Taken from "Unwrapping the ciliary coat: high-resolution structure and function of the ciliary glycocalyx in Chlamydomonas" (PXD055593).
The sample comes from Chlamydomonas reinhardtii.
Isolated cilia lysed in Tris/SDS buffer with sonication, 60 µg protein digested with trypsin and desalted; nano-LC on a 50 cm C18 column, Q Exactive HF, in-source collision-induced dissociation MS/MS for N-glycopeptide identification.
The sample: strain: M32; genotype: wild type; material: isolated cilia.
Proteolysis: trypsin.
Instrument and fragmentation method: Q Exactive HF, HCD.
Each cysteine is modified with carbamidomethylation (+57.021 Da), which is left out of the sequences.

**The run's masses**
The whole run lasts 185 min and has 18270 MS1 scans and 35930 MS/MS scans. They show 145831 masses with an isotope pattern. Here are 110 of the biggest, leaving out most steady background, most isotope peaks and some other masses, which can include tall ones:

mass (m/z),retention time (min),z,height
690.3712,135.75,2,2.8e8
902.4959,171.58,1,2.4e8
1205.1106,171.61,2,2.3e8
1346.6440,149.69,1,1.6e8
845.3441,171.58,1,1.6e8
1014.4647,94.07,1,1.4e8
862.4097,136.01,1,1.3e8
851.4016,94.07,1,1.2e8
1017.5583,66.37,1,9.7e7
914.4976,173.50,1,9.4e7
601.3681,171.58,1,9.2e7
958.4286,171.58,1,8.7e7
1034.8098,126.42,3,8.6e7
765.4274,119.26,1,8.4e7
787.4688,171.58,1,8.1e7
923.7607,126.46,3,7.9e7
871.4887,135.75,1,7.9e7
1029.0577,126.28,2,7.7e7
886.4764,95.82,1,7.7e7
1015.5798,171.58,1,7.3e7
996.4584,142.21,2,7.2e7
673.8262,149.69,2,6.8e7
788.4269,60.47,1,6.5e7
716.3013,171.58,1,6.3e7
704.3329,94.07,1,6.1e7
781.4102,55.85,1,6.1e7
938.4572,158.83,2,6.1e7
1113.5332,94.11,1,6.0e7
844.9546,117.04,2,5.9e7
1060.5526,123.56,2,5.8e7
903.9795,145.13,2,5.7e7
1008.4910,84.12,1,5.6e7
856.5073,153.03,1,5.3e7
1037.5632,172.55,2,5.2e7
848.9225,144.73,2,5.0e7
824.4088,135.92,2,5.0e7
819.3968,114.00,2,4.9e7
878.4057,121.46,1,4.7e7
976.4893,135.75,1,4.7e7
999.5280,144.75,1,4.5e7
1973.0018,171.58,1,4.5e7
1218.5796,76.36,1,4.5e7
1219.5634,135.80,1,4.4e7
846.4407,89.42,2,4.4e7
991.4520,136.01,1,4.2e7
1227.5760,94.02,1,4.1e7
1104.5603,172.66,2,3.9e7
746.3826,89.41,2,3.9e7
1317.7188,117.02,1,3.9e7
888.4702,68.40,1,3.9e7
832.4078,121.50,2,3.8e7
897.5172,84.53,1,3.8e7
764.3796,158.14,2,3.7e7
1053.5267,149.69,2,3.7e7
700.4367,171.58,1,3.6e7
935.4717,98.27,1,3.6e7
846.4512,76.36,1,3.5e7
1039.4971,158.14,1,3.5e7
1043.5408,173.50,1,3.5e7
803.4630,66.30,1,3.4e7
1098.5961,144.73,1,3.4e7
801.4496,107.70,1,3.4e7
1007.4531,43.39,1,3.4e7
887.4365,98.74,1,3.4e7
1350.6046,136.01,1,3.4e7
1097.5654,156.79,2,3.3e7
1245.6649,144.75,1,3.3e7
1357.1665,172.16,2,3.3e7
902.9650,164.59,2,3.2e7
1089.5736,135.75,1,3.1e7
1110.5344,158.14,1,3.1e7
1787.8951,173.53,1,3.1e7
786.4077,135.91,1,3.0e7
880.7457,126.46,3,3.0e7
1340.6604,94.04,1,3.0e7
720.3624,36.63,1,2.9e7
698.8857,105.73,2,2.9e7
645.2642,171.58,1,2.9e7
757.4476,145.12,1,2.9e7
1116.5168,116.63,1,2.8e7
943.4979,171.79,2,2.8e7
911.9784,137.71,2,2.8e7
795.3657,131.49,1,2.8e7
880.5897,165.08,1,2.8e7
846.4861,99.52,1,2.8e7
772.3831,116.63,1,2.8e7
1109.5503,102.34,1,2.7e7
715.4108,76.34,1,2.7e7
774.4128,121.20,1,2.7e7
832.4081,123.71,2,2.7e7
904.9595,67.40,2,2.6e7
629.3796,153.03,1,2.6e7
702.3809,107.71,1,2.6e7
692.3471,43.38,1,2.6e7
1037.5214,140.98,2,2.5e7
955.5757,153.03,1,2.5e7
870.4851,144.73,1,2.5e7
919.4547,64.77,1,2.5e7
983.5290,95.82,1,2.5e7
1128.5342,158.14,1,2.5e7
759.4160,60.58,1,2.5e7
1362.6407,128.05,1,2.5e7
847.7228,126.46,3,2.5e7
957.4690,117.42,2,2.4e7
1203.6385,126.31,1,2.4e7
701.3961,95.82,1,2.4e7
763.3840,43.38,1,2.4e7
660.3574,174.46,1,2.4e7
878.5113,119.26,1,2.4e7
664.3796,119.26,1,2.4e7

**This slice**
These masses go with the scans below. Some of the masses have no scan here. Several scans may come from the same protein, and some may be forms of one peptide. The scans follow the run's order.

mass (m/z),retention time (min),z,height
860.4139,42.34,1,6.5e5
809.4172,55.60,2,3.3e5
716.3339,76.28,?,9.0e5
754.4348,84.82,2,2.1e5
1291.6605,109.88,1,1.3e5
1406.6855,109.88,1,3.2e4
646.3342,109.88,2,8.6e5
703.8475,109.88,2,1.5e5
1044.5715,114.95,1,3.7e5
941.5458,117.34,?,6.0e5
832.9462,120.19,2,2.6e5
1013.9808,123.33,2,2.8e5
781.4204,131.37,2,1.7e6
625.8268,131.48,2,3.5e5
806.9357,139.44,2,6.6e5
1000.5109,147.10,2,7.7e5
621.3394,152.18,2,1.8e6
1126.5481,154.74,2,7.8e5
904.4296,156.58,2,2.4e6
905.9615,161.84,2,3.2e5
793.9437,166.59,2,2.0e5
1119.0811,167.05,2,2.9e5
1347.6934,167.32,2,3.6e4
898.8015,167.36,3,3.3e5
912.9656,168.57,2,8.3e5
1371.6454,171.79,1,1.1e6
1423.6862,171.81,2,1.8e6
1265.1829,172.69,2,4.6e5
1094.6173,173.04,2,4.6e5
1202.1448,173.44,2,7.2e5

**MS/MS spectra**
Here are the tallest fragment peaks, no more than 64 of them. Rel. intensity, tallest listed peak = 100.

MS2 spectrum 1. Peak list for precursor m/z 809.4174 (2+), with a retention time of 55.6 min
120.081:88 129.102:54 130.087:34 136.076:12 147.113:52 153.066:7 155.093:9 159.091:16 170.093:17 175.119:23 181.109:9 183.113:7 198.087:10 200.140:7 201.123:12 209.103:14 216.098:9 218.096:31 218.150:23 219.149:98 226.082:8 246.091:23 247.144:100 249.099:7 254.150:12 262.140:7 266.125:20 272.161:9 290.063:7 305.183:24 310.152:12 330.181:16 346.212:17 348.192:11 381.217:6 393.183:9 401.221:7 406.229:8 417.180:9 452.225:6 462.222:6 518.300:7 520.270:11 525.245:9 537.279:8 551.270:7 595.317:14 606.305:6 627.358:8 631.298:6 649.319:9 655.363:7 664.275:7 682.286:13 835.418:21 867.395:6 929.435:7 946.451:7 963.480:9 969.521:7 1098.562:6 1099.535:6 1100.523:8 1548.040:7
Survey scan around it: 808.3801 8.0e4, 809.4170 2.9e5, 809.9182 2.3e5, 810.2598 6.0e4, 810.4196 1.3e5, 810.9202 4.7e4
Explained peaks:
m/z 120.081: imm F
m/z 129.102: y_1-H2O+
m/z 130.087: y_1-NH3+
m/z 147.113: y_1+
m/z 181.109: internal AH-CO
m/z 198.087: internal QS-H2O
m/z 200.140: y_2-H2O+
m/z 201.123: y_2-NH3+
m/z 209.103: internal AH
m/z 216.098: internal QS
m/z 218.150: y_2+
m/z 219.149: a_2+
m/z 247.144: b_2+
m/z 254.150: internal VTA-H2O
m/z 266.125: internal HQ
m/z 272.161: internal VTA
m/z 305.183: y_3+
m/z 310.152: internal TAH
m/z 330.181: internal FVT-H2O
m/z 346.212: b_3+
m/z 348.192: internal FVT
m/z 406.229: y_4+
m/z 452.225: internal HQSV
m/z 518.300: b_5+
m/z 520.270: y_5+
m/z 627.358: a_6+
m/z 631.298: y_6-H2O+
m/z 649.319: y_6+
m/z 655.363: b_6+
m/z 835.418: y_8+
m/z 946.451: y_9-NH3+
m/z 963.480: y_9+
m/z 969.521: b_9+
m/z 1098.562: b_10+
m/z 1100.523: y_10+
Leading candidate: VFVTAHQSVENTSAK (99%)
Protein: Dynein-1-beta heavy chain, flagellar inner arm I1 complex (DHC10, Q9MBF8)

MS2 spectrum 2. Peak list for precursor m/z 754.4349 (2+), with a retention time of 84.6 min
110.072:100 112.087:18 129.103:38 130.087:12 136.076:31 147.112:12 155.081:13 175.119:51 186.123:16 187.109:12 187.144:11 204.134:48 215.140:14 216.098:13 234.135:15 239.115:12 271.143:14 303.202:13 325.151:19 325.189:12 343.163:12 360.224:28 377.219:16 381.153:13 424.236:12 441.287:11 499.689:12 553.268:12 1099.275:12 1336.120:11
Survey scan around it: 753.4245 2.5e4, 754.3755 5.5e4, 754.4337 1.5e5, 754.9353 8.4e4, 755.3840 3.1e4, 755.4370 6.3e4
Explained peaks:
m/z 110.072: imm H
m/z 129.103: y_1-H2O+
m/z 130.087: y_1-NH3+
m/z 147.112: y_1+
m/z 186.123: y_2-H2O+
m/z 187.109: b_2+
m/z 204.134: y_2+
m/z 303.202: y_3+
m/z 360.224: y_4+
m/z 553.268: b_5+
Leading candidate: VSQHTLIVGNVGVGK (90%)
Protein: Dynein-1-beta heavy chain, flagellar inner arm I1 complex (DHC10, Q9MBF8)

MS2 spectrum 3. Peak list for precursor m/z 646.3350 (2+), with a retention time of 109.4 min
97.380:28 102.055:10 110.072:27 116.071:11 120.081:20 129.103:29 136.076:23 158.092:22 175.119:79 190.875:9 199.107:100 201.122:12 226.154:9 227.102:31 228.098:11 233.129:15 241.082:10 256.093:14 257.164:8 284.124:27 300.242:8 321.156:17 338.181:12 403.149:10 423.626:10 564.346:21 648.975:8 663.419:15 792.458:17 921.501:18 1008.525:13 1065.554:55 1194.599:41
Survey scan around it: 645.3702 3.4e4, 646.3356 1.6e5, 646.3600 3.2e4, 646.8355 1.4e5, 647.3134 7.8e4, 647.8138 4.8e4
Explained peaks:
m/z 102.055: imm E
m/z 136.076: imm Y
m/z 158.092: y_1-NH3+
m/z 175.119: y_1+
m/z 199.107: a_2+
m/z 227.102: b_2+
m/z 284.124: b_3+
m/z 321.156: y_2-NH3+
m/z 338.181: y_2+
m/z 564.346: y_4+
m/z 663.419: y_5+
m/z 792.458: y_6+
m/z 921.501: y_7+
m/z 1008.525: y_8+
m/z 1065.554: y_9+
m/z 1194.599: y_10+
Leading candidate: PEGSEEVILYR (99%)
Protein: Dynein-1-beta heavy chain, flagellar inner arm I1 complex (DHC10, Q9MBF8)

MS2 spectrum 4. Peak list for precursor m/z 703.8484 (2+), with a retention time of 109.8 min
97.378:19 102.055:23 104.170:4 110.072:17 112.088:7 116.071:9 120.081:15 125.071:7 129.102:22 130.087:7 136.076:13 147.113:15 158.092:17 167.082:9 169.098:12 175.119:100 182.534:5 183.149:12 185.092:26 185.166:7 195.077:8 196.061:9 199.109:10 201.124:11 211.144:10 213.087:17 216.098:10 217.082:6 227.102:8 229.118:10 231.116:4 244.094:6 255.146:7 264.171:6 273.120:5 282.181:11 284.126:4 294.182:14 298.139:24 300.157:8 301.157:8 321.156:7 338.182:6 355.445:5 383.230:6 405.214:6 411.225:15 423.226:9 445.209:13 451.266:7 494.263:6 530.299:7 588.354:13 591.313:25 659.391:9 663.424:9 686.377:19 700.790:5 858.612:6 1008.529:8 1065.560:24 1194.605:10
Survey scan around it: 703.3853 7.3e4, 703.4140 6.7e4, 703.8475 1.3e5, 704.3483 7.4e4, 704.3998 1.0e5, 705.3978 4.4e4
Relative to scan 3, this peptide measures about 115.03 Da heavier. The two peak together, so the shorter may have broken off the longer in the ion source. Shared peaks include scan 3's y_1+, y_2+, y_5+, y_8+, y_9+ and y_10+.
Explained peaks:
m/z 102.055: imm E
m/z 112.088: imm R-NH3
m/z 136.076: imm Y
m/z 158.092: y_1-NH3+
m/z 175.119: y_1+
m/z 185.092: a_2+
m/z 195.077: b_2-H2O+
m/z 213.087: b_2+
m/z 284.126: internal PEG
m/z 321.156: y_2-NH3+
m/z 338.182: y_2+
m/z 451.266: y_3+
m/z 663.424: y_5+
m/z 1008.529: y_8+
m/z 1065.560: y_9+
m/z 1194.605: y_10+
Leading candidate: DPEGSEEVILYR (99%)
Protein: Dynein-1-beta heavy chain, flagellar inner arm I1 complex (DHC10, Q9MBF8)

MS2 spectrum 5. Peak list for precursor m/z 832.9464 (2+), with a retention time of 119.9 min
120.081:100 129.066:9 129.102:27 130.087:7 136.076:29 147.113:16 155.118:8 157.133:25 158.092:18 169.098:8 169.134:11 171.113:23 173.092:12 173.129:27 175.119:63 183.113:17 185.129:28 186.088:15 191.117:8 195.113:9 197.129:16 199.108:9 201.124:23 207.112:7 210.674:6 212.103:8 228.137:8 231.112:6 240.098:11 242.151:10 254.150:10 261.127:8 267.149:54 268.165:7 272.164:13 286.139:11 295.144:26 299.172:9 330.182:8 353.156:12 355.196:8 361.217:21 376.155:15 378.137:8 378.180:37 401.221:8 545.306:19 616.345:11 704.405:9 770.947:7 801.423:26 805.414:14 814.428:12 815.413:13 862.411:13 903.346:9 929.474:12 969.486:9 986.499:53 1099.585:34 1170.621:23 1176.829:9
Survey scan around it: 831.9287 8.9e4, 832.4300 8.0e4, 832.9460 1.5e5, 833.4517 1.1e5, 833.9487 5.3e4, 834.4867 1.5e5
Explained peaks:
m/z 120.081: imm F
m/z 157.133: internal AL-CO
m/z 158.092: y_1-NH3+
m/z 169.098: internal AP
m/z 171.113: internal VA
m/z 173.092: internal TA
m/z 173.129: internal TV-CO
m/z 175.119: y_1+
m/z 183.113: internal TV-H2O
m/z 185.129: internal AL
m/z 186.088: internal GQ
m/z 199.108: internal PT
m/z 201.124: internal TV
m/z 242.151: internal ALG
m/z 267.149: a_2+
m/z 295.144: b_2+
m/z 299.172: internal LGQ
m/z 330.182: y_3-NH3+
m/z 378.180: b_3-H2O+
m/z 545.306: y_5+
m/z 616.345: y_6+
m/z 801.423: y_8+
m/z 929.474: y_9+
m/z 969.486: y_10-NH3+
m/z 986.499: y_10+
m/z 1099.585: y_11+
m/z 1170.621: y_12+
Leading candidate: FFTVALGQGQAPTATR (99%)
Protein: Dynein-1-beta heavy chain, flagellar inner arm I1 complex (DHC10, Q9MBF8)

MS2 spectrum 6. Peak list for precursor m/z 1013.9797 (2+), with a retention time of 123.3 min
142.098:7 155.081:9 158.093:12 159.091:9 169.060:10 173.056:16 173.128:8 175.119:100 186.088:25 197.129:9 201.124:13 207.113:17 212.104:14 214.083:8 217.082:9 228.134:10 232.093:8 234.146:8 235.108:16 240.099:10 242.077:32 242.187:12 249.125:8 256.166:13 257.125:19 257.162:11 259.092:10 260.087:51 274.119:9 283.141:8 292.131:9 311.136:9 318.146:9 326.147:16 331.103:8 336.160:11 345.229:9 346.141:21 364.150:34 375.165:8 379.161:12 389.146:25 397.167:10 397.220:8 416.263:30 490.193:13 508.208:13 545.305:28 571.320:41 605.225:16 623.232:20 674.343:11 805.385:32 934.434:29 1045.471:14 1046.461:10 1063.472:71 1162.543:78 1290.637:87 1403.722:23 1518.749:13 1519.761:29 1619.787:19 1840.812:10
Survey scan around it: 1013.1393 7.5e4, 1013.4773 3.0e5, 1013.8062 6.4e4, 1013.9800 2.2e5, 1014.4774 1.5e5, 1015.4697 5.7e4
Explained peaks:
m/z 158.093: y_1-NH3+
m/z 173.056: b_2+
m/z 175.119: y_1+
m/z 207.113: internal SF-CO
m/z 217.082: internal TD
m/z 232.093: a_3+
m/z 235.108: internal SF
m/z 242.077: b_3-H2O+
m/z 242.187: internal IK
m/z 249.125: internal FT
m/z 257.162: y_2-NH3+
m/z 259.092: internal EE
m/z 260.087: b_3+
m/z 274.119: internal GSF-H2O
m/z 292.131: internal GSF
m/z 345.229: y_3+
m/z 346.141: internal FTD-H2O
m/z 364.150: internal FTD
m/z 389.146: b_4-H2O+
m/z 416.263: y_4+
m/z 490.193: b_5-H2O+
m/z 508.208: b_5+
m/z 545.305: y_5+
m/z 605.225: b_6-H2O+
m/z 623.232: b_6+
m/z 674.343: y_6+
m/z 805.385: y_7+
m/z 934.434: y_8+
m/z 1045.471: y_9-H2O+
m/z 1063.472: y_9+
m/z 1162.543: y_10+
m/z 1290.637: y_11+
m/z 1403.722: y_12+
m/z 1518.749: y_13+
m/z 1519.761: y_13+ isotope
m/z 1619.787: y_14+
Leading candidate: DGSFTDIKVEEMEEAAVR at M+1 (99%)
Protein: Dynein-1-beta heavy chain, flagellar inner arm I1 complex (DHC10, Q9MBF8)

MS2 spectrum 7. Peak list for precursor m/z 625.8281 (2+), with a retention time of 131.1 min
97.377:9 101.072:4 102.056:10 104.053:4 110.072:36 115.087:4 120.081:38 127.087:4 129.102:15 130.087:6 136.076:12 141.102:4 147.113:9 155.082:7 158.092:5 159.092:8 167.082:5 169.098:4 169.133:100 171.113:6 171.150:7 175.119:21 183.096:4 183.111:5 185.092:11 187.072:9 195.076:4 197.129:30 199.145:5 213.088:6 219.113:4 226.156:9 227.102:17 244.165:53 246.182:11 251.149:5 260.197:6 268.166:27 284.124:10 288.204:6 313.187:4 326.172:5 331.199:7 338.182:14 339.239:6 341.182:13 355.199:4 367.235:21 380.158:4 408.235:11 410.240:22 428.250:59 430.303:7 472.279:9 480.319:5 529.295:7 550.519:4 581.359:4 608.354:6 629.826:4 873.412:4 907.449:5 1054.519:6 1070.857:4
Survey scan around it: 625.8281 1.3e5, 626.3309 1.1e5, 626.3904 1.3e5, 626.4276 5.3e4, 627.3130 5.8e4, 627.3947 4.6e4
Explained peaks:
m/z 102.056: imm E
m/z 120.081: imm F
m/z 129.102: y_1-H2O+
m/z 130.087: y_1-NH3+
m/z 136.076: imm Y
m/z 147.113: y_1+
m/z 169.133: a_2+
m/z 197.129: b_2+
m/z 246.182: y_2+
m/z 284.124: internal GPE
m/z 326.172: internal PEV
m/z 472.279: y_4+
m/z 529.295: y_5+
m/z 907.449: y_9+
m/z 1054.519: y_10+
Leading candidate: PVFGGTYGPEVK (75%)
Protein: Dynein-1-beta heavy chain, flagellar inner arm I1 complex (DHC10, Q9MBF8), if the peptide is right

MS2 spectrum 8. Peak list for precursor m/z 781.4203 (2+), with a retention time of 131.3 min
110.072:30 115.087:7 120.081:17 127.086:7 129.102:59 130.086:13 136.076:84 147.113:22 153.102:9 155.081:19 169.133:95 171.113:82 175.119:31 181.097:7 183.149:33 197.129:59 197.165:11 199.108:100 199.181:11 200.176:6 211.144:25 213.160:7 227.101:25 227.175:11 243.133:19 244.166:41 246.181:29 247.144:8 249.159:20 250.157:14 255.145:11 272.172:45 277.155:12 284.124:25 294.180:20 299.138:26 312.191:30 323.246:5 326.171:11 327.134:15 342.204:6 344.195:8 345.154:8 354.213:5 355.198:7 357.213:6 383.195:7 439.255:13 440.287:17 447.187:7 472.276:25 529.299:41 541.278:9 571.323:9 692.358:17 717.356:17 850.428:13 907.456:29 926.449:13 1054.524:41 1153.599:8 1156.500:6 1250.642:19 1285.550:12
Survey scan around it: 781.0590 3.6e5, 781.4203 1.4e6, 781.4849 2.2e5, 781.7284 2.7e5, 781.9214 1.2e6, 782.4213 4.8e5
Explained peaks:
m/z 120.081: imm F
m/z 127.086: internal GP-CO
m/z 129.102: y_1-H2O+
m/z 130.086: y_1-NH3+
m/z 136.076: imm Y
m/z 147.113: y_1+
m/z 155.081: internal GP
m/z 169.133: internal PV-CO
m/z 171.113: a_2+
m/z 181.097: b_2-H2O+
m/z 183.149: internal PL-CO
m/z 197.129: internal PV
m/z 199.108: b_2+
m/z 211.144: internal PL
m/z 227.101: internal PE
m/z 246.181: y_2+
m/z 247.144: internal VF
m/z 284.124: internal GPE
m/z 294.180: b_3-H2O+
m/z 312.191: b_3+
m/z 326.171: internal PEV
m/z 344.195: internal PVF
m/z 357.213: y_3-H2O+
m/z 383.195: internal GPEV
m/z 447.187: internal YGPE
m/z 472.276: y_4+
m/z 529.299: y_5+
m/z 692.358: y_6+
m/z 850.428: y_8+
m/z 907.456: y_9+
m/z 1054.524: y_10+
m/z 1153.599: y_11+
m/z 1250.642: y_12+
Leading candidate: TPLPVFGGTYGPEVK (99%)
Protein: Dynein-1-beta heavy chain, flagellar inner arm I1 complex (DHC10, Q9MBF8)
Apparently also in the isolation window: KVILYYYLEDDSMHVAEPR, 3+, precursor 781.06. Ions: y_1+ 175.119, y_2+ 272.172, y_5+ 571.323, y_8+ 926.449, y_10+ 1156.500, y_11+ 1285.550

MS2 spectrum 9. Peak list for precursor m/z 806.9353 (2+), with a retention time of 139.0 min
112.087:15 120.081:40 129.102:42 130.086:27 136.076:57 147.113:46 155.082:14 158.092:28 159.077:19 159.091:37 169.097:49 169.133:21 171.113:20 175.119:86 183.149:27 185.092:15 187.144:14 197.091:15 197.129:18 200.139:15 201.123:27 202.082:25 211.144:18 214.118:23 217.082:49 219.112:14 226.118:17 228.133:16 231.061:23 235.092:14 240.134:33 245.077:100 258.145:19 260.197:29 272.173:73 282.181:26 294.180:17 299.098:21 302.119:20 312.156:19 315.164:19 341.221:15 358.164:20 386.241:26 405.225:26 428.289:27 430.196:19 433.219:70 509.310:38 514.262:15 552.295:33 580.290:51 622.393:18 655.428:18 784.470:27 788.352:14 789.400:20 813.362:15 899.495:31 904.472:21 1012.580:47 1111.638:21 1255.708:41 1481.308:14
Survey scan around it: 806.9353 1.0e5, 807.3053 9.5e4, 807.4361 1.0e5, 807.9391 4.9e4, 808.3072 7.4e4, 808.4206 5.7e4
Explained peaks:
m/z 112.087: imm R-NH3
m/z 129.102: y_1-H2O+
m/z 130.086: y_1-NH3+
m/z 147.113: y_1+
m/z 200.139: y_2-H2O+
m/z 201.123: y_2-NH3+
m/z 217.082: a_2+
m/z 240.134: internal PAA
m/z 245.077: b_2+
m/z 258.145: internal LGS
m/z 358.164: b_3+
m/z 386.241: y_4+
m/z 514.262: internal DELR
m/z 655.428: y_6+
m/z 784.470: y_7+
m/z 899.495: y_8+
m/z 1012.580: y_9+
m/z 1111.638: y_10+
m/z 1255.708: y_12+
Leading candidate: DELGSVLDELRPAAK (99%)
Protein: Dynein-1-beta heavy chain, flagellar inner arm I1 complex (DHC10, Q9MBF8)

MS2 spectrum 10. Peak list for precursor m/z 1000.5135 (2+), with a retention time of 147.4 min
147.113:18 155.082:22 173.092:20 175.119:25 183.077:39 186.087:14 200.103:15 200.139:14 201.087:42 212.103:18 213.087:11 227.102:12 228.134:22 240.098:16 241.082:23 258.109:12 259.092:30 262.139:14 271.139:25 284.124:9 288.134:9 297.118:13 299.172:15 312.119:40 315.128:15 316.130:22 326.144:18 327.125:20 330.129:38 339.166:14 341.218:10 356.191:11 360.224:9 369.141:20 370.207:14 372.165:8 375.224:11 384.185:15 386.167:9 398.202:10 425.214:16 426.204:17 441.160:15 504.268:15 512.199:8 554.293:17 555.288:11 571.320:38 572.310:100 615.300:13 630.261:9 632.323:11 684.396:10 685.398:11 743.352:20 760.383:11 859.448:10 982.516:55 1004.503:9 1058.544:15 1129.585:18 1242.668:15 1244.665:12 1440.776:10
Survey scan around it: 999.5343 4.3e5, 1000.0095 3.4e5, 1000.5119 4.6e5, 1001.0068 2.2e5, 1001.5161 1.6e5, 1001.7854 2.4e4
Explained peaks:
m/z 147.113: y_1+
m/z 173.092: a_2+
m/z 183.077: b_2-H2O+
m/z 201.087: b_2+
m/z 262.139: y_2+
m/z 271.139: internal AAQ
m/z 297.118: internal EAN-H2O
m/z 299.172: internal ANI
m/z 312.119: b_3-H2O+
m/z 315.128: internal EAN
m/z 330.129: b_3+
m/z 341.218: internal NII
m/z 356.191: internal QVQ
m/z 370.207: internal AAQV
m/z 375.224: y_3+
m/z 386.167: internal QQE
m/z 441.160: b_4-H2O+
m/z 504.268: y_4+
m/z 512.199: b_5-H2O+
m/z 615.300: y_5-NH3+
m/z 632.323: y_5+
m/z 743.352: y_6-NH3+
m/z 760.383: y_6+
m/z 859.448: y_7+
m/z 1058.544: y_9+
m/z 1129.585: y_10+
m/z 1242.668: y_11+
Leading candidate: EAEEANIIAAQVQQELDK at M+1 (90%); alternatively EAEEAN[+0.9840]IIAAQVQQELDK (5%)
A deamidated peptide is hard to tell from a heavier isotope of the unmodified one.
Protein: Dynein-1-beta heavy chain, flagellar inner arm I1 complex (DHC10, Q9MBF8)

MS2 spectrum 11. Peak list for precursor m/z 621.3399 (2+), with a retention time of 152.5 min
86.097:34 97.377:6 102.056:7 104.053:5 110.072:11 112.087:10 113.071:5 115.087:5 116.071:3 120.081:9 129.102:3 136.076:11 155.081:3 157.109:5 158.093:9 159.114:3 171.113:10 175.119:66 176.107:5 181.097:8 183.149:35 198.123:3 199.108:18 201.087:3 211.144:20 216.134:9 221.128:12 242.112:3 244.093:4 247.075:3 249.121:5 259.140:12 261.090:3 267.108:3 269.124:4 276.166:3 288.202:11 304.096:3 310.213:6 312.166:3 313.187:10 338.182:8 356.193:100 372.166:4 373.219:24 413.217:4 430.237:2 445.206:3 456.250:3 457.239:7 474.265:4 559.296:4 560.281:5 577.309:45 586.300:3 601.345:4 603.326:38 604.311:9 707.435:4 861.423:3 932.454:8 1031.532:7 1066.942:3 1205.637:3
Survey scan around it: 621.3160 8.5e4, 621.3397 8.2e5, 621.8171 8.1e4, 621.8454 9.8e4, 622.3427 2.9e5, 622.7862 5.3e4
Explained peaks:
m/z 86.097: imm L/I
m/z 102.056: imm E
m/z 104.053: imm M
m/z 112.087: imm R-NH3
m/z 157.109: y_1-H2O+
m/z 158.093: y_1-NH3+
m/z 175.119: y_1+
m/z 183.149: a_2+
m/z 211.144: b_2+
m/z 310.213: b_3+
m/z 601.345: y_5+
m/z 861.423: y_7+
m/z 932.454: y_8+
m/z 1031.532: y_9+
Leading candidate: PLVAMEINAQR (98%)
Protein: Dynein-1-beta heavy chain, flagellar inner arm I1 complex (DHC10, Q9MBF8)

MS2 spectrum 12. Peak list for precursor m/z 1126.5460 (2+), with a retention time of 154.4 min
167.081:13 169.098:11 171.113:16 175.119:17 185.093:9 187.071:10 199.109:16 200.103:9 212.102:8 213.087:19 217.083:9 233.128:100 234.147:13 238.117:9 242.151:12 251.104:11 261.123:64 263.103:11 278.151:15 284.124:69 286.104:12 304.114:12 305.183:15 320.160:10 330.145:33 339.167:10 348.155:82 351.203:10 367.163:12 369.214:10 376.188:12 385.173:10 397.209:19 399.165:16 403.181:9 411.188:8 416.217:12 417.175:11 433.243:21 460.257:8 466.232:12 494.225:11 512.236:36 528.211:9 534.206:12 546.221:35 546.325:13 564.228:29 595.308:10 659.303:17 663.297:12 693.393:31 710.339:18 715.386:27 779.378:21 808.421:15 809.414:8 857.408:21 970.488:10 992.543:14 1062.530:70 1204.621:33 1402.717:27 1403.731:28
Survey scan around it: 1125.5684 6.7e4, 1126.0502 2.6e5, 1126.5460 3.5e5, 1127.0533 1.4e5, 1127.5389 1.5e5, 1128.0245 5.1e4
Explained peaks:
m/z 187.071: b_2+
m/z 234.147: y_2+
m/z 284.124: b_3+
m/z 286.104: internal SSE-H2O
m/z 304.114: internal SSE
m/z 305.183: y_3+
m/z 330.145: internal PYS-H2O
m/z 348.155: internal PYS
m/z 376.188: internal LDF
m/z 385.173: internal TPDA
m/z 397.209: internal PDAL
m/z 403.181: internal SSEV
m/z 411.188: internal PTPD
m/z 416.217: y_4-NH3+
m/z 433.243: y_4+
m/z 460.257: internal FIQA
m/z 512.236: internal PDALD
m/z 546.325: y_5+
m/z 564.228: internal PYSSE
m/z 595.308: internal PTPDAL
m/z 659.303: internal PDALDF
m/z 663.297: internal PYSSEV
m/z 693.393: y_6+
m/z 808.421: y_7+
m/z 992.543: y_9+
m/z 1204.621: y_11+
m/z 1402.717: y_13+
m/z 1403.731: y_13+ isotope
Leading candidate: DAPYSSEVPTPDALDFIQASK at M+1 (99%)
Protein: Dynein-1-beta heavy chain, flagellar inner arm I1 complex (DHC10, Q9MBF8)

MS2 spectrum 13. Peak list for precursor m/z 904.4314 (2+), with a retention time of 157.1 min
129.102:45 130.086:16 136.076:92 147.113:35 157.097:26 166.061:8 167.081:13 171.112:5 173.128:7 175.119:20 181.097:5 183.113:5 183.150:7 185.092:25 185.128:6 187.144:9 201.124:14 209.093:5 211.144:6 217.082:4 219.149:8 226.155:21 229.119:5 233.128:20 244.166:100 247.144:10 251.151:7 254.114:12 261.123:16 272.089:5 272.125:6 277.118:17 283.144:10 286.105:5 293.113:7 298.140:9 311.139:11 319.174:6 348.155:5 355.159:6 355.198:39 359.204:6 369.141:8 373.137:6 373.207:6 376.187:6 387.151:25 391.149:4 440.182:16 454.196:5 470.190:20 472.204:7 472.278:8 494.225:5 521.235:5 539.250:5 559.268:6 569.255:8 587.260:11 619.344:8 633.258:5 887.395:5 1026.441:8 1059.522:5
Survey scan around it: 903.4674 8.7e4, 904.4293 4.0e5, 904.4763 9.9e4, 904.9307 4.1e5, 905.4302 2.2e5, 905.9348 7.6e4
Explained peaks:
m/z 129.102: y_1-H2O+
m/z 130.086: y_1-NH3+
m/z 136.076: imm Y
m/z 147.113: y_1+
m/z 157.097: internal PS-CO
m/z 167.081: internal PS-H2O
m/z 173.128: internal TV-CO
m/z 183.113: internal TV-H2O
m/z 185.092: internal PS
m/z 201.124: internal TV
m/z 217.082: internal DT
m/z 219.149: internal VF-CO
m/z 226.155: y_2-H2O+
m/z 229.119: internal VE
m/z 233.128: a_2+
m/z 244.166: y_2+
m/z 247.144: internal VF
m/z 254.114: internal PSS-H2O
m/z 261.123: b_2+
m/z 272.125: internal PSS
m/z 277.118: internal FE
m/z 283.144: internal YF-CO
m/z 293.113: internal EY
m/z 311.139: internal YF
m/z 348.155: b_3+
m/z 355.198: y_3-H2O+
m/z 373.207: y_3+
m/z 376.187: internal VFE
m/z 387.151: internal PSSD
m/z 391.149: internal SSDT
m/z 440.182: internal FEY
m/z 472.278: y_4+
m/z 539.250: internal VFEY
m/z 619.344: y_5+
m/z 1026.441: b_9+
Leading candidate: YPSSDTVFEYFVEPK (99%)
Protein: Dynein-1-beta heavy chain, flagellar inner arm I1 complex (DHC10, Q9MBF8)

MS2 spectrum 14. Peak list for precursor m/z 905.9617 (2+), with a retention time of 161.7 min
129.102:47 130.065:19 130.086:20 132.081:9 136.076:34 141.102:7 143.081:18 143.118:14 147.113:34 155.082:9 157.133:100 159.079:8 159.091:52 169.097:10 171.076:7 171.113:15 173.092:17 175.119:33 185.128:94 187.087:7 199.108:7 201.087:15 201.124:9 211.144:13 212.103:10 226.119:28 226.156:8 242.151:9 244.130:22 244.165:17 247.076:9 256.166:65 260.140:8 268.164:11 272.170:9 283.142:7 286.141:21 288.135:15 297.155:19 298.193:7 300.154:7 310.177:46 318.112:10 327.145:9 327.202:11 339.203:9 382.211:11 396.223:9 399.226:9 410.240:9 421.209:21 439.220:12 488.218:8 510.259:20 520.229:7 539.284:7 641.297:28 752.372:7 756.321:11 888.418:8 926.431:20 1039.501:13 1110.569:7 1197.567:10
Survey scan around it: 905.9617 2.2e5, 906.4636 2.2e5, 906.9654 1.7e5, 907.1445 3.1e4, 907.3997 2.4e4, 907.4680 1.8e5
Explained peaks:
m/z 129.102: y_1-H2O+
m/z 130.086: y_1-NH3+
m/z 136.076: imm Y
m/z 143.081: internal AA
m/z 143.118: internal LG-CO
m/z 147.113: y_1+
m/z 155.082: internal AT-H2O
m/z 157.133: a_2+
m/z 159.091: imm W
m/z 171.113: internal LG
m/z 173.092: internal AT
m/z 185.128: b_2+
m/z 201.087: internal AE
m/z 226.119: internal AAT-H2O
m/z 242.151: internal ALG
m/z 244.130: internal AAT
m/z 247.076: internal DM
m/z 256.166: b_3+
m/z 260.140: internal TW-CO
m/z 286.141: internal GLD
m/z 288.135: internal TW
m/z 310.177: y_2+
m/z 318.112: internal DMA
m/z 327.202: b_4+
m/z 399.226: internal LGLD
m/z 410.240: b_5-H2O+
m/z 421.209: y_3-H2O+
m/z 439.220: y_3+
m/z 510.259: y_4+
m/z 641.297: y_5+
m/z 756.321: y_6+
m/z 926.431: y_8+
m/z 1039.501: y_9+
m/z 1197.567: y_11+
Leading candidate: AIAATWSALGLDMAEYK (99%)
Protein: Dynein-1-beta heavy chain, flagellar inner arm I1 complex (DHC10, Q9MBF8)

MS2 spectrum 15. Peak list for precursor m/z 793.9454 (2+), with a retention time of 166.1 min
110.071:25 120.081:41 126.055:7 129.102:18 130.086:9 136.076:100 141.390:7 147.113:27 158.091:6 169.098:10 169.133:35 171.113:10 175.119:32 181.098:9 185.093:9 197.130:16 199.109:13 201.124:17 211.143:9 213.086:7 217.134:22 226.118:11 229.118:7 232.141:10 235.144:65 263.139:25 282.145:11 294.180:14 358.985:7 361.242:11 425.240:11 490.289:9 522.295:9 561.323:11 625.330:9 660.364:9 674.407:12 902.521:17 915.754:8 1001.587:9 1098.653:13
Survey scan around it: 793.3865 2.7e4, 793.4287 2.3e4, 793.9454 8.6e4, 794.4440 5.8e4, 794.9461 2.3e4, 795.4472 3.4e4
Explained peaks:
m/z 129.102: y_1-H2O+
m/z 130.086: y_1-NH3+
m/z 136.076: imm Y
m/z 147.113: y_1+
m/z 169.133: internal PV-CO
m/z 197.130: internal PV
m/z 201.124: internal VE-CO
m/z 229.118: internal VE
m/z 235.144: a_2+
m/z 263.139: b_2+
m/z 294.180: internal PPV
m/z 361.242: y_3+
m/z 425.240: internal PVLD
m/z 490.289: y_4+
m/z 522.295: internal PPVLD
m/z 561.323: y_5+
m/z 674.407: y_6+
m/z 902.521: y_8+
m/z 1001.587: y_9+
Leading candidate: YVEPPVLDLAETLK (99%)
Protein: Dynein-1-beta heavy chain, flagellar inner arm I1 complex (DHC10, Q9MBF8)

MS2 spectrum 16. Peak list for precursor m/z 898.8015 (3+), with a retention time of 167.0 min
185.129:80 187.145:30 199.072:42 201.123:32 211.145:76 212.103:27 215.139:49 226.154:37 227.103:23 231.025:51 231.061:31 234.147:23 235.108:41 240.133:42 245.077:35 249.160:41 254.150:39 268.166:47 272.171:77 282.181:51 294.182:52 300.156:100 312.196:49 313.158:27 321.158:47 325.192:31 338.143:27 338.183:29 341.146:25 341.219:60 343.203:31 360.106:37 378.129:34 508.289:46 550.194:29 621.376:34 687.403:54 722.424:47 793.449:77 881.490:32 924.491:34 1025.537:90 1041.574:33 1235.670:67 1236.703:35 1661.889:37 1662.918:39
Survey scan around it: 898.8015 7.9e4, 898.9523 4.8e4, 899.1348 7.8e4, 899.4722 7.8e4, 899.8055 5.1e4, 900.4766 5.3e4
Explained peaks:
m/z 185.129: b_2+
m/z 300.156: b_3+
m/z 321.158: y_2-NH3+
m/z 338.183: y_2+
m/z 360.106: internal DDE
m/z 378.129: internal DFD
m/z 508.289: y_4+
m/z 621.376: y_5+
m/z 722.424: y_6+
m/z 793.449: y_7+
m/z 924.491: y_8+
m/z 1025.537: y_9+
m/z 1235.670: y_11+
m/z 1661.889: y_15+
Leading candidate: LADFDDEVKPLSEPITMATIGIYR (90%)
Protein: Dynein-1-beta heavy chain, flagellar inner arm I1 complex (DHC10, Q9MBF8)

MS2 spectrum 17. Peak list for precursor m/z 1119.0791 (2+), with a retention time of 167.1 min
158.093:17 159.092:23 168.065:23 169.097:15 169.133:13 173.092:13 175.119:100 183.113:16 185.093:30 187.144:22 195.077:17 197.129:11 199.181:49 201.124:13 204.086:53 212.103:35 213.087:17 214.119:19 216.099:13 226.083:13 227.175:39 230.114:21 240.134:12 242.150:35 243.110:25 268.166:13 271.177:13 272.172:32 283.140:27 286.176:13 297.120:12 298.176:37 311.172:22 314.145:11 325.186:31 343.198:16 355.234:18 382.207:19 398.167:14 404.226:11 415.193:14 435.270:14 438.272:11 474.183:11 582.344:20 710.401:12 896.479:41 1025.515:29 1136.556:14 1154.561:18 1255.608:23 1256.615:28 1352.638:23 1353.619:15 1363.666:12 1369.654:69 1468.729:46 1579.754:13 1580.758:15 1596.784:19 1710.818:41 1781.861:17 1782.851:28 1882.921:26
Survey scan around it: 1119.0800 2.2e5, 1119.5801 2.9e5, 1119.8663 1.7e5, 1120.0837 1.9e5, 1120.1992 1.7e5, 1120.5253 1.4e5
Explained peaks:
m/z 158.093: y_1-NH3+
m/z 159.092: imm W
m/z 173.092: internal TA
m/z 175.119: y_1+
m/z 199.181: a_2+
m/z 212.103: internal QT-H2O
m/z 214.119: internal VN
m/z 216.099: internal NT
m/z 227.175: b_2+
m/z 230.114: internal QT
m/z 242.150: internal LQ
m/z 243.110: internal NQ
m/z 271.177: y_2-NH3+
m/z 314.145: internal ANQ
m/z 325.186: internal LQT-H2O
m/z 343.198: internal LQT
m/z 355.234: b_3+
m/z 415.193: internal QTAN
m/z 435.270: y_3+
m/z 438.272: b_4-H2O+
m/z 474.183: internal NTEE
m/z 582.344: y_4+
m/z 710.401: y_5+
m/z 896.479: y_6+
m/z 1025.515: y_7+
m/z 1136.556: y_8-H2O+
m/z 1154.561: y_8+
m/z 1255.608: y_9+
m/z 1256.615: y_9+ isotope
m/z 1352.638: y_10-NH3+
m/z 1369.654: y_10+
m/z 1468.729: y_11+
m/z 1579.754: y_12-NH3+
m/z 1580.758: y_12-NH3+ isotope
m/z 1596.784: y_12+
m/z 1710.818: y_13+
m/z 1781.861: y_14+
m/z 1782.851: y_14+ isotope
m/z 1882.921: y_15+
Leading candidate: ILQTANQVNTEEWQFFLR (99%)
Protein: Dynein-1-beta heavy chain, flagellar inner arm I1 complex (DHC10, Q9MBF8)

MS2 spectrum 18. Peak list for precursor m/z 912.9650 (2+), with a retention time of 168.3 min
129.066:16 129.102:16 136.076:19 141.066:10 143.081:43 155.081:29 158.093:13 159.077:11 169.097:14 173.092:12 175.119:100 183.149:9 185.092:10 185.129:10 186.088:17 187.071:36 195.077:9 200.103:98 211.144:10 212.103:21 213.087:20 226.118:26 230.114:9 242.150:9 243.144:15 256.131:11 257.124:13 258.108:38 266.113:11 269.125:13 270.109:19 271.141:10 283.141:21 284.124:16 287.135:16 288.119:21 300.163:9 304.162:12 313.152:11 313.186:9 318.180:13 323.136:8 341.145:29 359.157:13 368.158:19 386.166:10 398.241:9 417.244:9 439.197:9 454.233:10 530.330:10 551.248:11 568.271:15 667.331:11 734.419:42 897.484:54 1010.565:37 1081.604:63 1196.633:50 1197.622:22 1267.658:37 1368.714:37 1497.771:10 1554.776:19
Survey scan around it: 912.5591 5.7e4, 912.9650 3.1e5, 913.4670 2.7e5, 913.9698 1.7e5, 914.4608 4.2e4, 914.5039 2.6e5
Explained peaks:
m/z 129.066: internal AG
m/z 136.076: imm Y
m/z 143.081: b_2+
m/z 155.081: internal TA-H2O
m/z 158.093: y_1-NH3+
m/z 159.077: internal GE-CO
m/z 173.092: internal TA
m/z 175.119: y_1+
m/z 185.129: internal AL
m/z 186.088: internal GAG
m/z 187.071: internal GE
m/z 200.103: b_3+
m/z 243.144: a_4+
m/z 257.124: internal AGAG
m/z 258.108: internal AGE
m/z 270.109: internal GET-H2O
m/z 271.141: b_4+
m/z 287.135: y_2-NH3+
m/z 288.119: internal GET
m/z 304.162: y_2+
m/z 318.180: internal GFL
m/z 359.157: internal AGET
m/z 368.158: internal YGF
m/z 417.244: y_3+
m/z 439.197: b_6-H2O+
m/z 530.330: y_4+
m/z 734.419: y_6+
m/z 897.484: y_7+
m/z 1010.565: y_8+
m/z 1081.604: y_9+
m/z 1196.633: y_10+
m/z 1267.658: y_11+
m/z 1368.714: y_12+
m/z 1497.771: y_13+
m/z 1554.776: y_14+
Leading candidate: AAGAGETADALYGFLLER (99%)
Protein: Dynein-1-beta heavy chain, flagellar inner arm I1 complex (DHC10, Q9MBF8)

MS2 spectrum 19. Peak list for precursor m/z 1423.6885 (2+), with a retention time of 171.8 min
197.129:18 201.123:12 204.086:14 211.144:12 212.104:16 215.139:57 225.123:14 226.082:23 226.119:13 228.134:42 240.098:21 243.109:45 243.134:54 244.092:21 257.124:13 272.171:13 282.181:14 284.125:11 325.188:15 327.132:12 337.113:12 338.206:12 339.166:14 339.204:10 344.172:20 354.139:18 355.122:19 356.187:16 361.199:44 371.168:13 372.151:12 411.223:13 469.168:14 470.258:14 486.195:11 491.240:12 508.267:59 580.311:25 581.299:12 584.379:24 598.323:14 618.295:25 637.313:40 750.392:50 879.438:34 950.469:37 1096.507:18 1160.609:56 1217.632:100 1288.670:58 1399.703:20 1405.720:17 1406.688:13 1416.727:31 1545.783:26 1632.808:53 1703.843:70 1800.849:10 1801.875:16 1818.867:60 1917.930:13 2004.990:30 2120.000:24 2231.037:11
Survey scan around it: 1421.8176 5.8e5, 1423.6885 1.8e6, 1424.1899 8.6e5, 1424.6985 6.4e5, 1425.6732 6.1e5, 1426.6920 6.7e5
Explained peaks:
m/z 211.144: internal PL
m/z 215.139: a_2+
m/z 225.123: b_2-H2O+
m/z 226.119: internal AGP
m/z 228.134: internal LN
m/z 243.109: internal NQ
m/z 243.134: b_2+
m/z 244.092: internal QD
m/z 257.124: internal QQ
m/z 282.181: internal PLA
m/z 338.206: b_3-H2O+
m/z 339.204: internal AGPL
m/z 344.172: y_2-NH3+
m/z 361.199: y_2+
m/z 371.168: internal NQQ
m/z 372.151: internal QQD
m/z 411.223: internal PLAE
m/z 470.258: b_4+
m/z 486.195: internal NQQD
m/z 491.240: y_3-NH3+
m/z 508.267: y_3+
m/z 580.311: b_5-H2O+
m/z 581.299: b_5-NH3+
m/z 598.323: b_5+
m/z 637.313: y_4+
m/z 750.392: y_5+
m/z 879.438: y_6+
m/z 950.469: y_7+
m/z 1160.609: y_9+
m/z 1217.632: y_10+
m/z 1288.670: y_11+
m/z 1399.703: y_12-NH3+
m/z 1416.727: y_12+
m/z 1545.783: y_13+
m/z 1632.808: y_14+
m/z 1703.843: y_15+
m/z 1800.849: y_16-H2O+
m/z 1818.867: y_16+
m/z 1917.930: y_17+
m/z 2004.990: y_18+
m/z 2120.000: y_19+
m/z 2231.037: y_20-NH3+
Leading candidate: ELLNQQDSVDASEQAGPLAEIEFWR at M+1 (90%); alternatively ELLNQQ[+0.9840]DSVDASEQAGPLAEIEFWR (10%)
A deamidated peptide is hard to tell from a heavier isotope of the unmodified one.
Protein: Dynein-1-beta heavy chain, flagellar inner arm I1 complex (DHC10, Q9MBF8)

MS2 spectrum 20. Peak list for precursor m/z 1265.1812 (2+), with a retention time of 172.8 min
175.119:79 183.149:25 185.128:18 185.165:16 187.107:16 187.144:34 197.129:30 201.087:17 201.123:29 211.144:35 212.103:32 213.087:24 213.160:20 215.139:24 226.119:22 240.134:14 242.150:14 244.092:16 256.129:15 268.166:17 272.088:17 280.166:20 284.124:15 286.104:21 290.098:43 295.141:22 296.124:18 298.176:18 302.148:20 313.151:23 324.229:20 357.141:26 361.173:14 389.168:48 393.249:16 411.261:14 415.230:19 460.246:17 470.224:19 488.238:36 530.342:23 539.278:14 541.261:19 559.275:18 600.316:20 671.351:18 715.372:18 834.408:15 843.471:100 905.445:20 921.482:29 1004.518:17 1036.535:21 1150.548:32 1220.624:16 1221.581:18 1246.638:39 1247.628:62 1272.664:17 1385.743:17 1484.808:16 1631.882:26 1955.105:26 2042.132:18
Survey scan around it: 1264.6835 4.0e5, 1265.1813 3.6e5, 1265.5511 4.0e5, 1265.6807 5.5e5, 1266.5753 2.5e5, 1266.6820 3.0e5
Explained peaks:
m/z 280.166: internal LSP-H2O
m/z 286.104: b_3-H2O+
m/z 298.176: internal LSP
m/z 324.229: internal PLI
m/z 357.141: b_4-H2O+
m/z 411.261: internal LSPL
m/z 470.224: b_5-H2O+
m/z 488.238: b_5+
m/z 530.342: y_4+
m/z 541.261: internal PTDNL
m/z 843.471: y_7+
m/z 1272.664: y_12+
m/z 1385.743: y_13+
m/z 1484.808: y_14+
m/z 1631.882: y_15+
m/z 1955.105: y_18+
m/z 2042.132: y_19+
Leading candidate: DSTALSPLIFVLSAGVDPTDNLRK (90%)
Protein: Dynein-1-beta heavy chain, flagellar inner arm I1 complex (DHC10, Q9MBF8)

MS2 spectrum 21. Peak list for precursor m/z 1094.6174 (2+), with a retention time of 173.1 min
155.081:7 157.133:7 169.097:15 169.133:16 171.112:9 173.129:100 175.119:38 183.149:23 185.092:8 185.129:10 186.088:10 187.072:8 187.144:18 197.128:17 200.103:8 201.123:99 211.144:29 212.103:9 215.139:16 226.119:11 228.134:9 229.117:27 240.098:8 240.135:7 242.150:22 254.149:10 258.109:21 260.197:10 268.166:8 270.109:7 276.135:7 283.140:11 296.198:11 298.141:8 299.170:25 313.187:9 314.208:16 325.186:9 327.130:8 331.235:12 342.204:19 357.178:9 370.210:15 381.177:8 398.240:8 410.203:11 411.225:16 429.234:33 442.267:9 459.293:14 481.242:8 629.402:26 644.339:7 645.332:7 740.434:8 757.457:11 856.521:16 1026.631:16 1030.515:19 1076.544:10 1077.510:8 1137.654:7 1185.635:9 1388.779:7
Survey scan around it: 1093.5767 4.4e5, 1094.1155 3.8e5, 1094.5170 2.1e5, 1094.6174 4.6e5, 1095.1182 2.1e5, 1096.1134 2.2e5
Explained peaks:
m/z 157.133: internal AL-CO
m/z 171.112: internal GL
m/z 173.129: a_2+
m/z 185.129: internal AL
m/z 186.088: internal QG
m/z 200.103: internal QA
m/z 201.123: b_2+
m/z 228.134: internal VQ
m/z 229.117: internal LD
m/z 240.098: internal QE-H2O
m/z 242.150: internal IQ
m/z 258.109: internal QE
m/z 260.197: y_2+
m/z 276.135: internal FQ
m/z 296.198: b_3-H2O+
m/z 299.170: internal QGL
m/z 313.187: internal LQA
m/z 314.208: b_3+
m/z 331.235: y_3+
m/z 342.204: internal ILD
m/z 357.178: internal DIQ
m/z 370.210: internal GLQA
m/z 398.240: internal QGLV
m/z 411.225: b_4-H2O+
m/z 429.234: b_4+
m/z 442.267: y_4-NH3+
m/z 459.293: y_4+
m/z 629.402: y_6+
m/z 740.434: y_7-NH3+
m/z 757.457: y_7+
m/z 856.521: y_8+
m/z 1026.631: y_10+
m/z 1137.654: y_11-NH3+
m/z 1388.779: y_13+
Leading candidate: SILDIQESFQGLVQGLQALK at M+1 (98%)
Protein: Dynein-1-beta heavy chain, flagellar inner arm I1 complex (DHC10, Q9MBF8)

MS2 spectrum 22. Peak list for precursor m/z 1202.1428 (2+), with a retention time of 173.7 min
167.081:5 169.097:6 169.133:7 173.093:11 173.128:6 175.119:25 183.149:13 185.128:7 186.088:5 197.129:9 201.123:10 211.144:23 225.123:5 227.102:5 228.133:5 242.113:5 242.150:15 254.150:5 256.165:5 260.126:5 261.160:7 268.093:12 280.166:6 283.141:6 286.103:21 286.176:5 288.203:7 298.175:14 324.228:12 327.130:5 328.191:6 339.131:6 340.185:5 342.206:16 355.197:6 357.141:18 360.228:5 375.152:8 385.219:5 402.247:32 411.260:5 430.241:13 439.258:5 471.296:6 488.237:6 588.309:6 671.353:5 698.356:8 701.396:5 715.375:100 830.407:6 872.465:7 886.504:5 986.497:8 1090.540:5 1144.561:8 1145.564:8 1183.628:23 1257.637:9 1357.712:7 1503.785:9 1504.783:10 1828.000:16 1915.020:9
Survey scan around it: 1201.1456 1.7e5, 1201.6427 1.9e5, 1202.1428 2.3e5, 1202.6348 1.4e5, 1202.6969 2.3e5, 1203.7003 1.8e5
Explained peaks:
m/z 173.093: internal TA
m/z 173.128: internal LS-CO
m/z 175.119: y_1+
m/z 183.149: internal PL-CO
m/z 185.128: internal AL
m/z 201.123: internal LS
m/z 211.144: internal PL
m/z 228.133: internal NL
m/z 242.113: internal STA-H2O
m/z 260.126: internal STA
m/z 261.160: internal IF
m/z 280.166: internal LSP-H2O
m/z 286.103: b_3-H2O+
m/z 286.176: internal TAL
m/z 288.203: y_2+
m/z 298.175: internal LSP
m/z 324.228: internal PLI
m/z 357.141: b_4-H2O+
m/z 360.228: internal IFV
m/z 375.152: b_4+
m/z 385.219: y_3-NH3+
m/z 402.247: y_3+
m/z 411.260: internal LSPL
m/z 471.296: internal PLIF
m/z 488.237: b_5+
m/z 715.375: y_6+
m/z 830.407: y_7+
m/z 986.497: y_9+
m/z 1144.561: y_11+
m/z 1145.564: y_11+ isotope
m/z 1257.637: y_12+
m/z 1503.785: y_14+
m/z 1504.783: y_14+ isotope
Leading candidate: DSTALSPLIFVLSAGVDPTDNLR at M+2 (99%)
Protein: Dynein-1-beta heavy chain, flagellar inner arm I1 complex (DHC10, Q9MBF8)

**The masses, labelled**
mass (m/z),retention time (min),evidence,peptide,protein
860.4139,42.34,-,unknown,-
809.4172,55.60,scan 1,VFVTAHQSVENTSAK,DHC10
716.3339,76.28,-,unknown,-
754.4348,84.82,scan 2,VSQHTLIVGNVGVGK,DHC10
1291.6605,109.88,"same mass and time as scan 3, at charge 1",PEGSEEVILYR,DHC10
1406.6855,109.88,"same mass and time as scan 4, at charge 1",DPEGSEEVILYR,DHC10
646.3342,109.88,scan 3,PEGSEEVILYR,DHC10
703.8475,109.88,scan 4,DPEGSEEVILYR,DHC10
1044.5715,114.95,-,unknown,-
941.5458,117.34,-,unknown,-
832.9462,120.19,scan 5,FFTVALGQGQAPTATR,DHC10
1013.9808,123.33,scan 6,DGSFTDIKVEEMEEAAVR at M+1,DHC10
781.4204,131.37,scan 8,TPLPVFGGTYGPEVK,DHC10
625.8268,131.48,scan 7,PVFGGTYGPEVK (uncertain),"DHC10, if the peptide is right"
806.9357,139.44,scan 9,DELGSVLDELRPAAK,DHC10
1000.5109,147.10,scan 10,EAEEANIIAAQVQQELDK at M+1,DHC10
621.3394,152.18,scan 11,PLVAMEINAQR,DHC10
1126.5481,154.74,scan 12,DAPYSSEVPTPDALDFIQASK at M+1,DHC10
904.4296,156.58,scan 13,YPSSDTVFEYFVEPK,DHC10
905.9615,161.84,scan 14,AIAATWSALGLDMAEYK,DHC10
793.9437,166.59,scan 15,YVEPPVLDLAETLK,DHC10
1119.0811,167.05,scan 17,ILQTANQVNTEEWQFFLR,DHC10
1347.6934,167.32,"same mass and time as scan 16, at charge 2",LADFDDEVKPLSEPITMATIGIYR,DHC10
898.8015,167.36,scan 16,LADFDDEVKPLSEPITMATIGIYR,DHC10
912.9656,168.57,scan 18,AAGAGETADALYGFLLER,DHC10
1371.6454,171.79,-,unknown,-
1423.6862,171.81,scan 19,ELLNQQDSVDASEQAGPLAEIEFWR at M+1,DHC10
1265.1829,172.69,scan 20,DSTALSPLIFVLSAGVDPTDNLRK,DHC10
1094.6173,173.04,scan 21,SILDIQESFQGLVQGLQALK at M+1,DHC10
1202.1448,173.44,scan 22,DSTALSPLIFVLSAGVDPTDNLR at M+2,DHC10

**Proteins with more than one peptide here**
- Scans 1, 2, 3, 4, 5, 6, 8, 9, 10, 11, 12, 13, 14, 15, 16, 17, 18, 19, 20, 21 and 22: 21 peptides of Dynein-1-beta heavy chain, flagellar inner arm I1 complex (DHC10, Q9MBF8). These scans cover residues 217-241, 443-457, 459-478, 694-704, 1219-1239, 1298-1315, 1417-1433, 2037-2048, 2429-2443, 2489-2503, 2655-2678, 2935-2967, 3037-3051, 3158-3175, 3780-3797, 3902-3939 and 3950-3965 of its 4513 residues. Scan 7 may belong here too.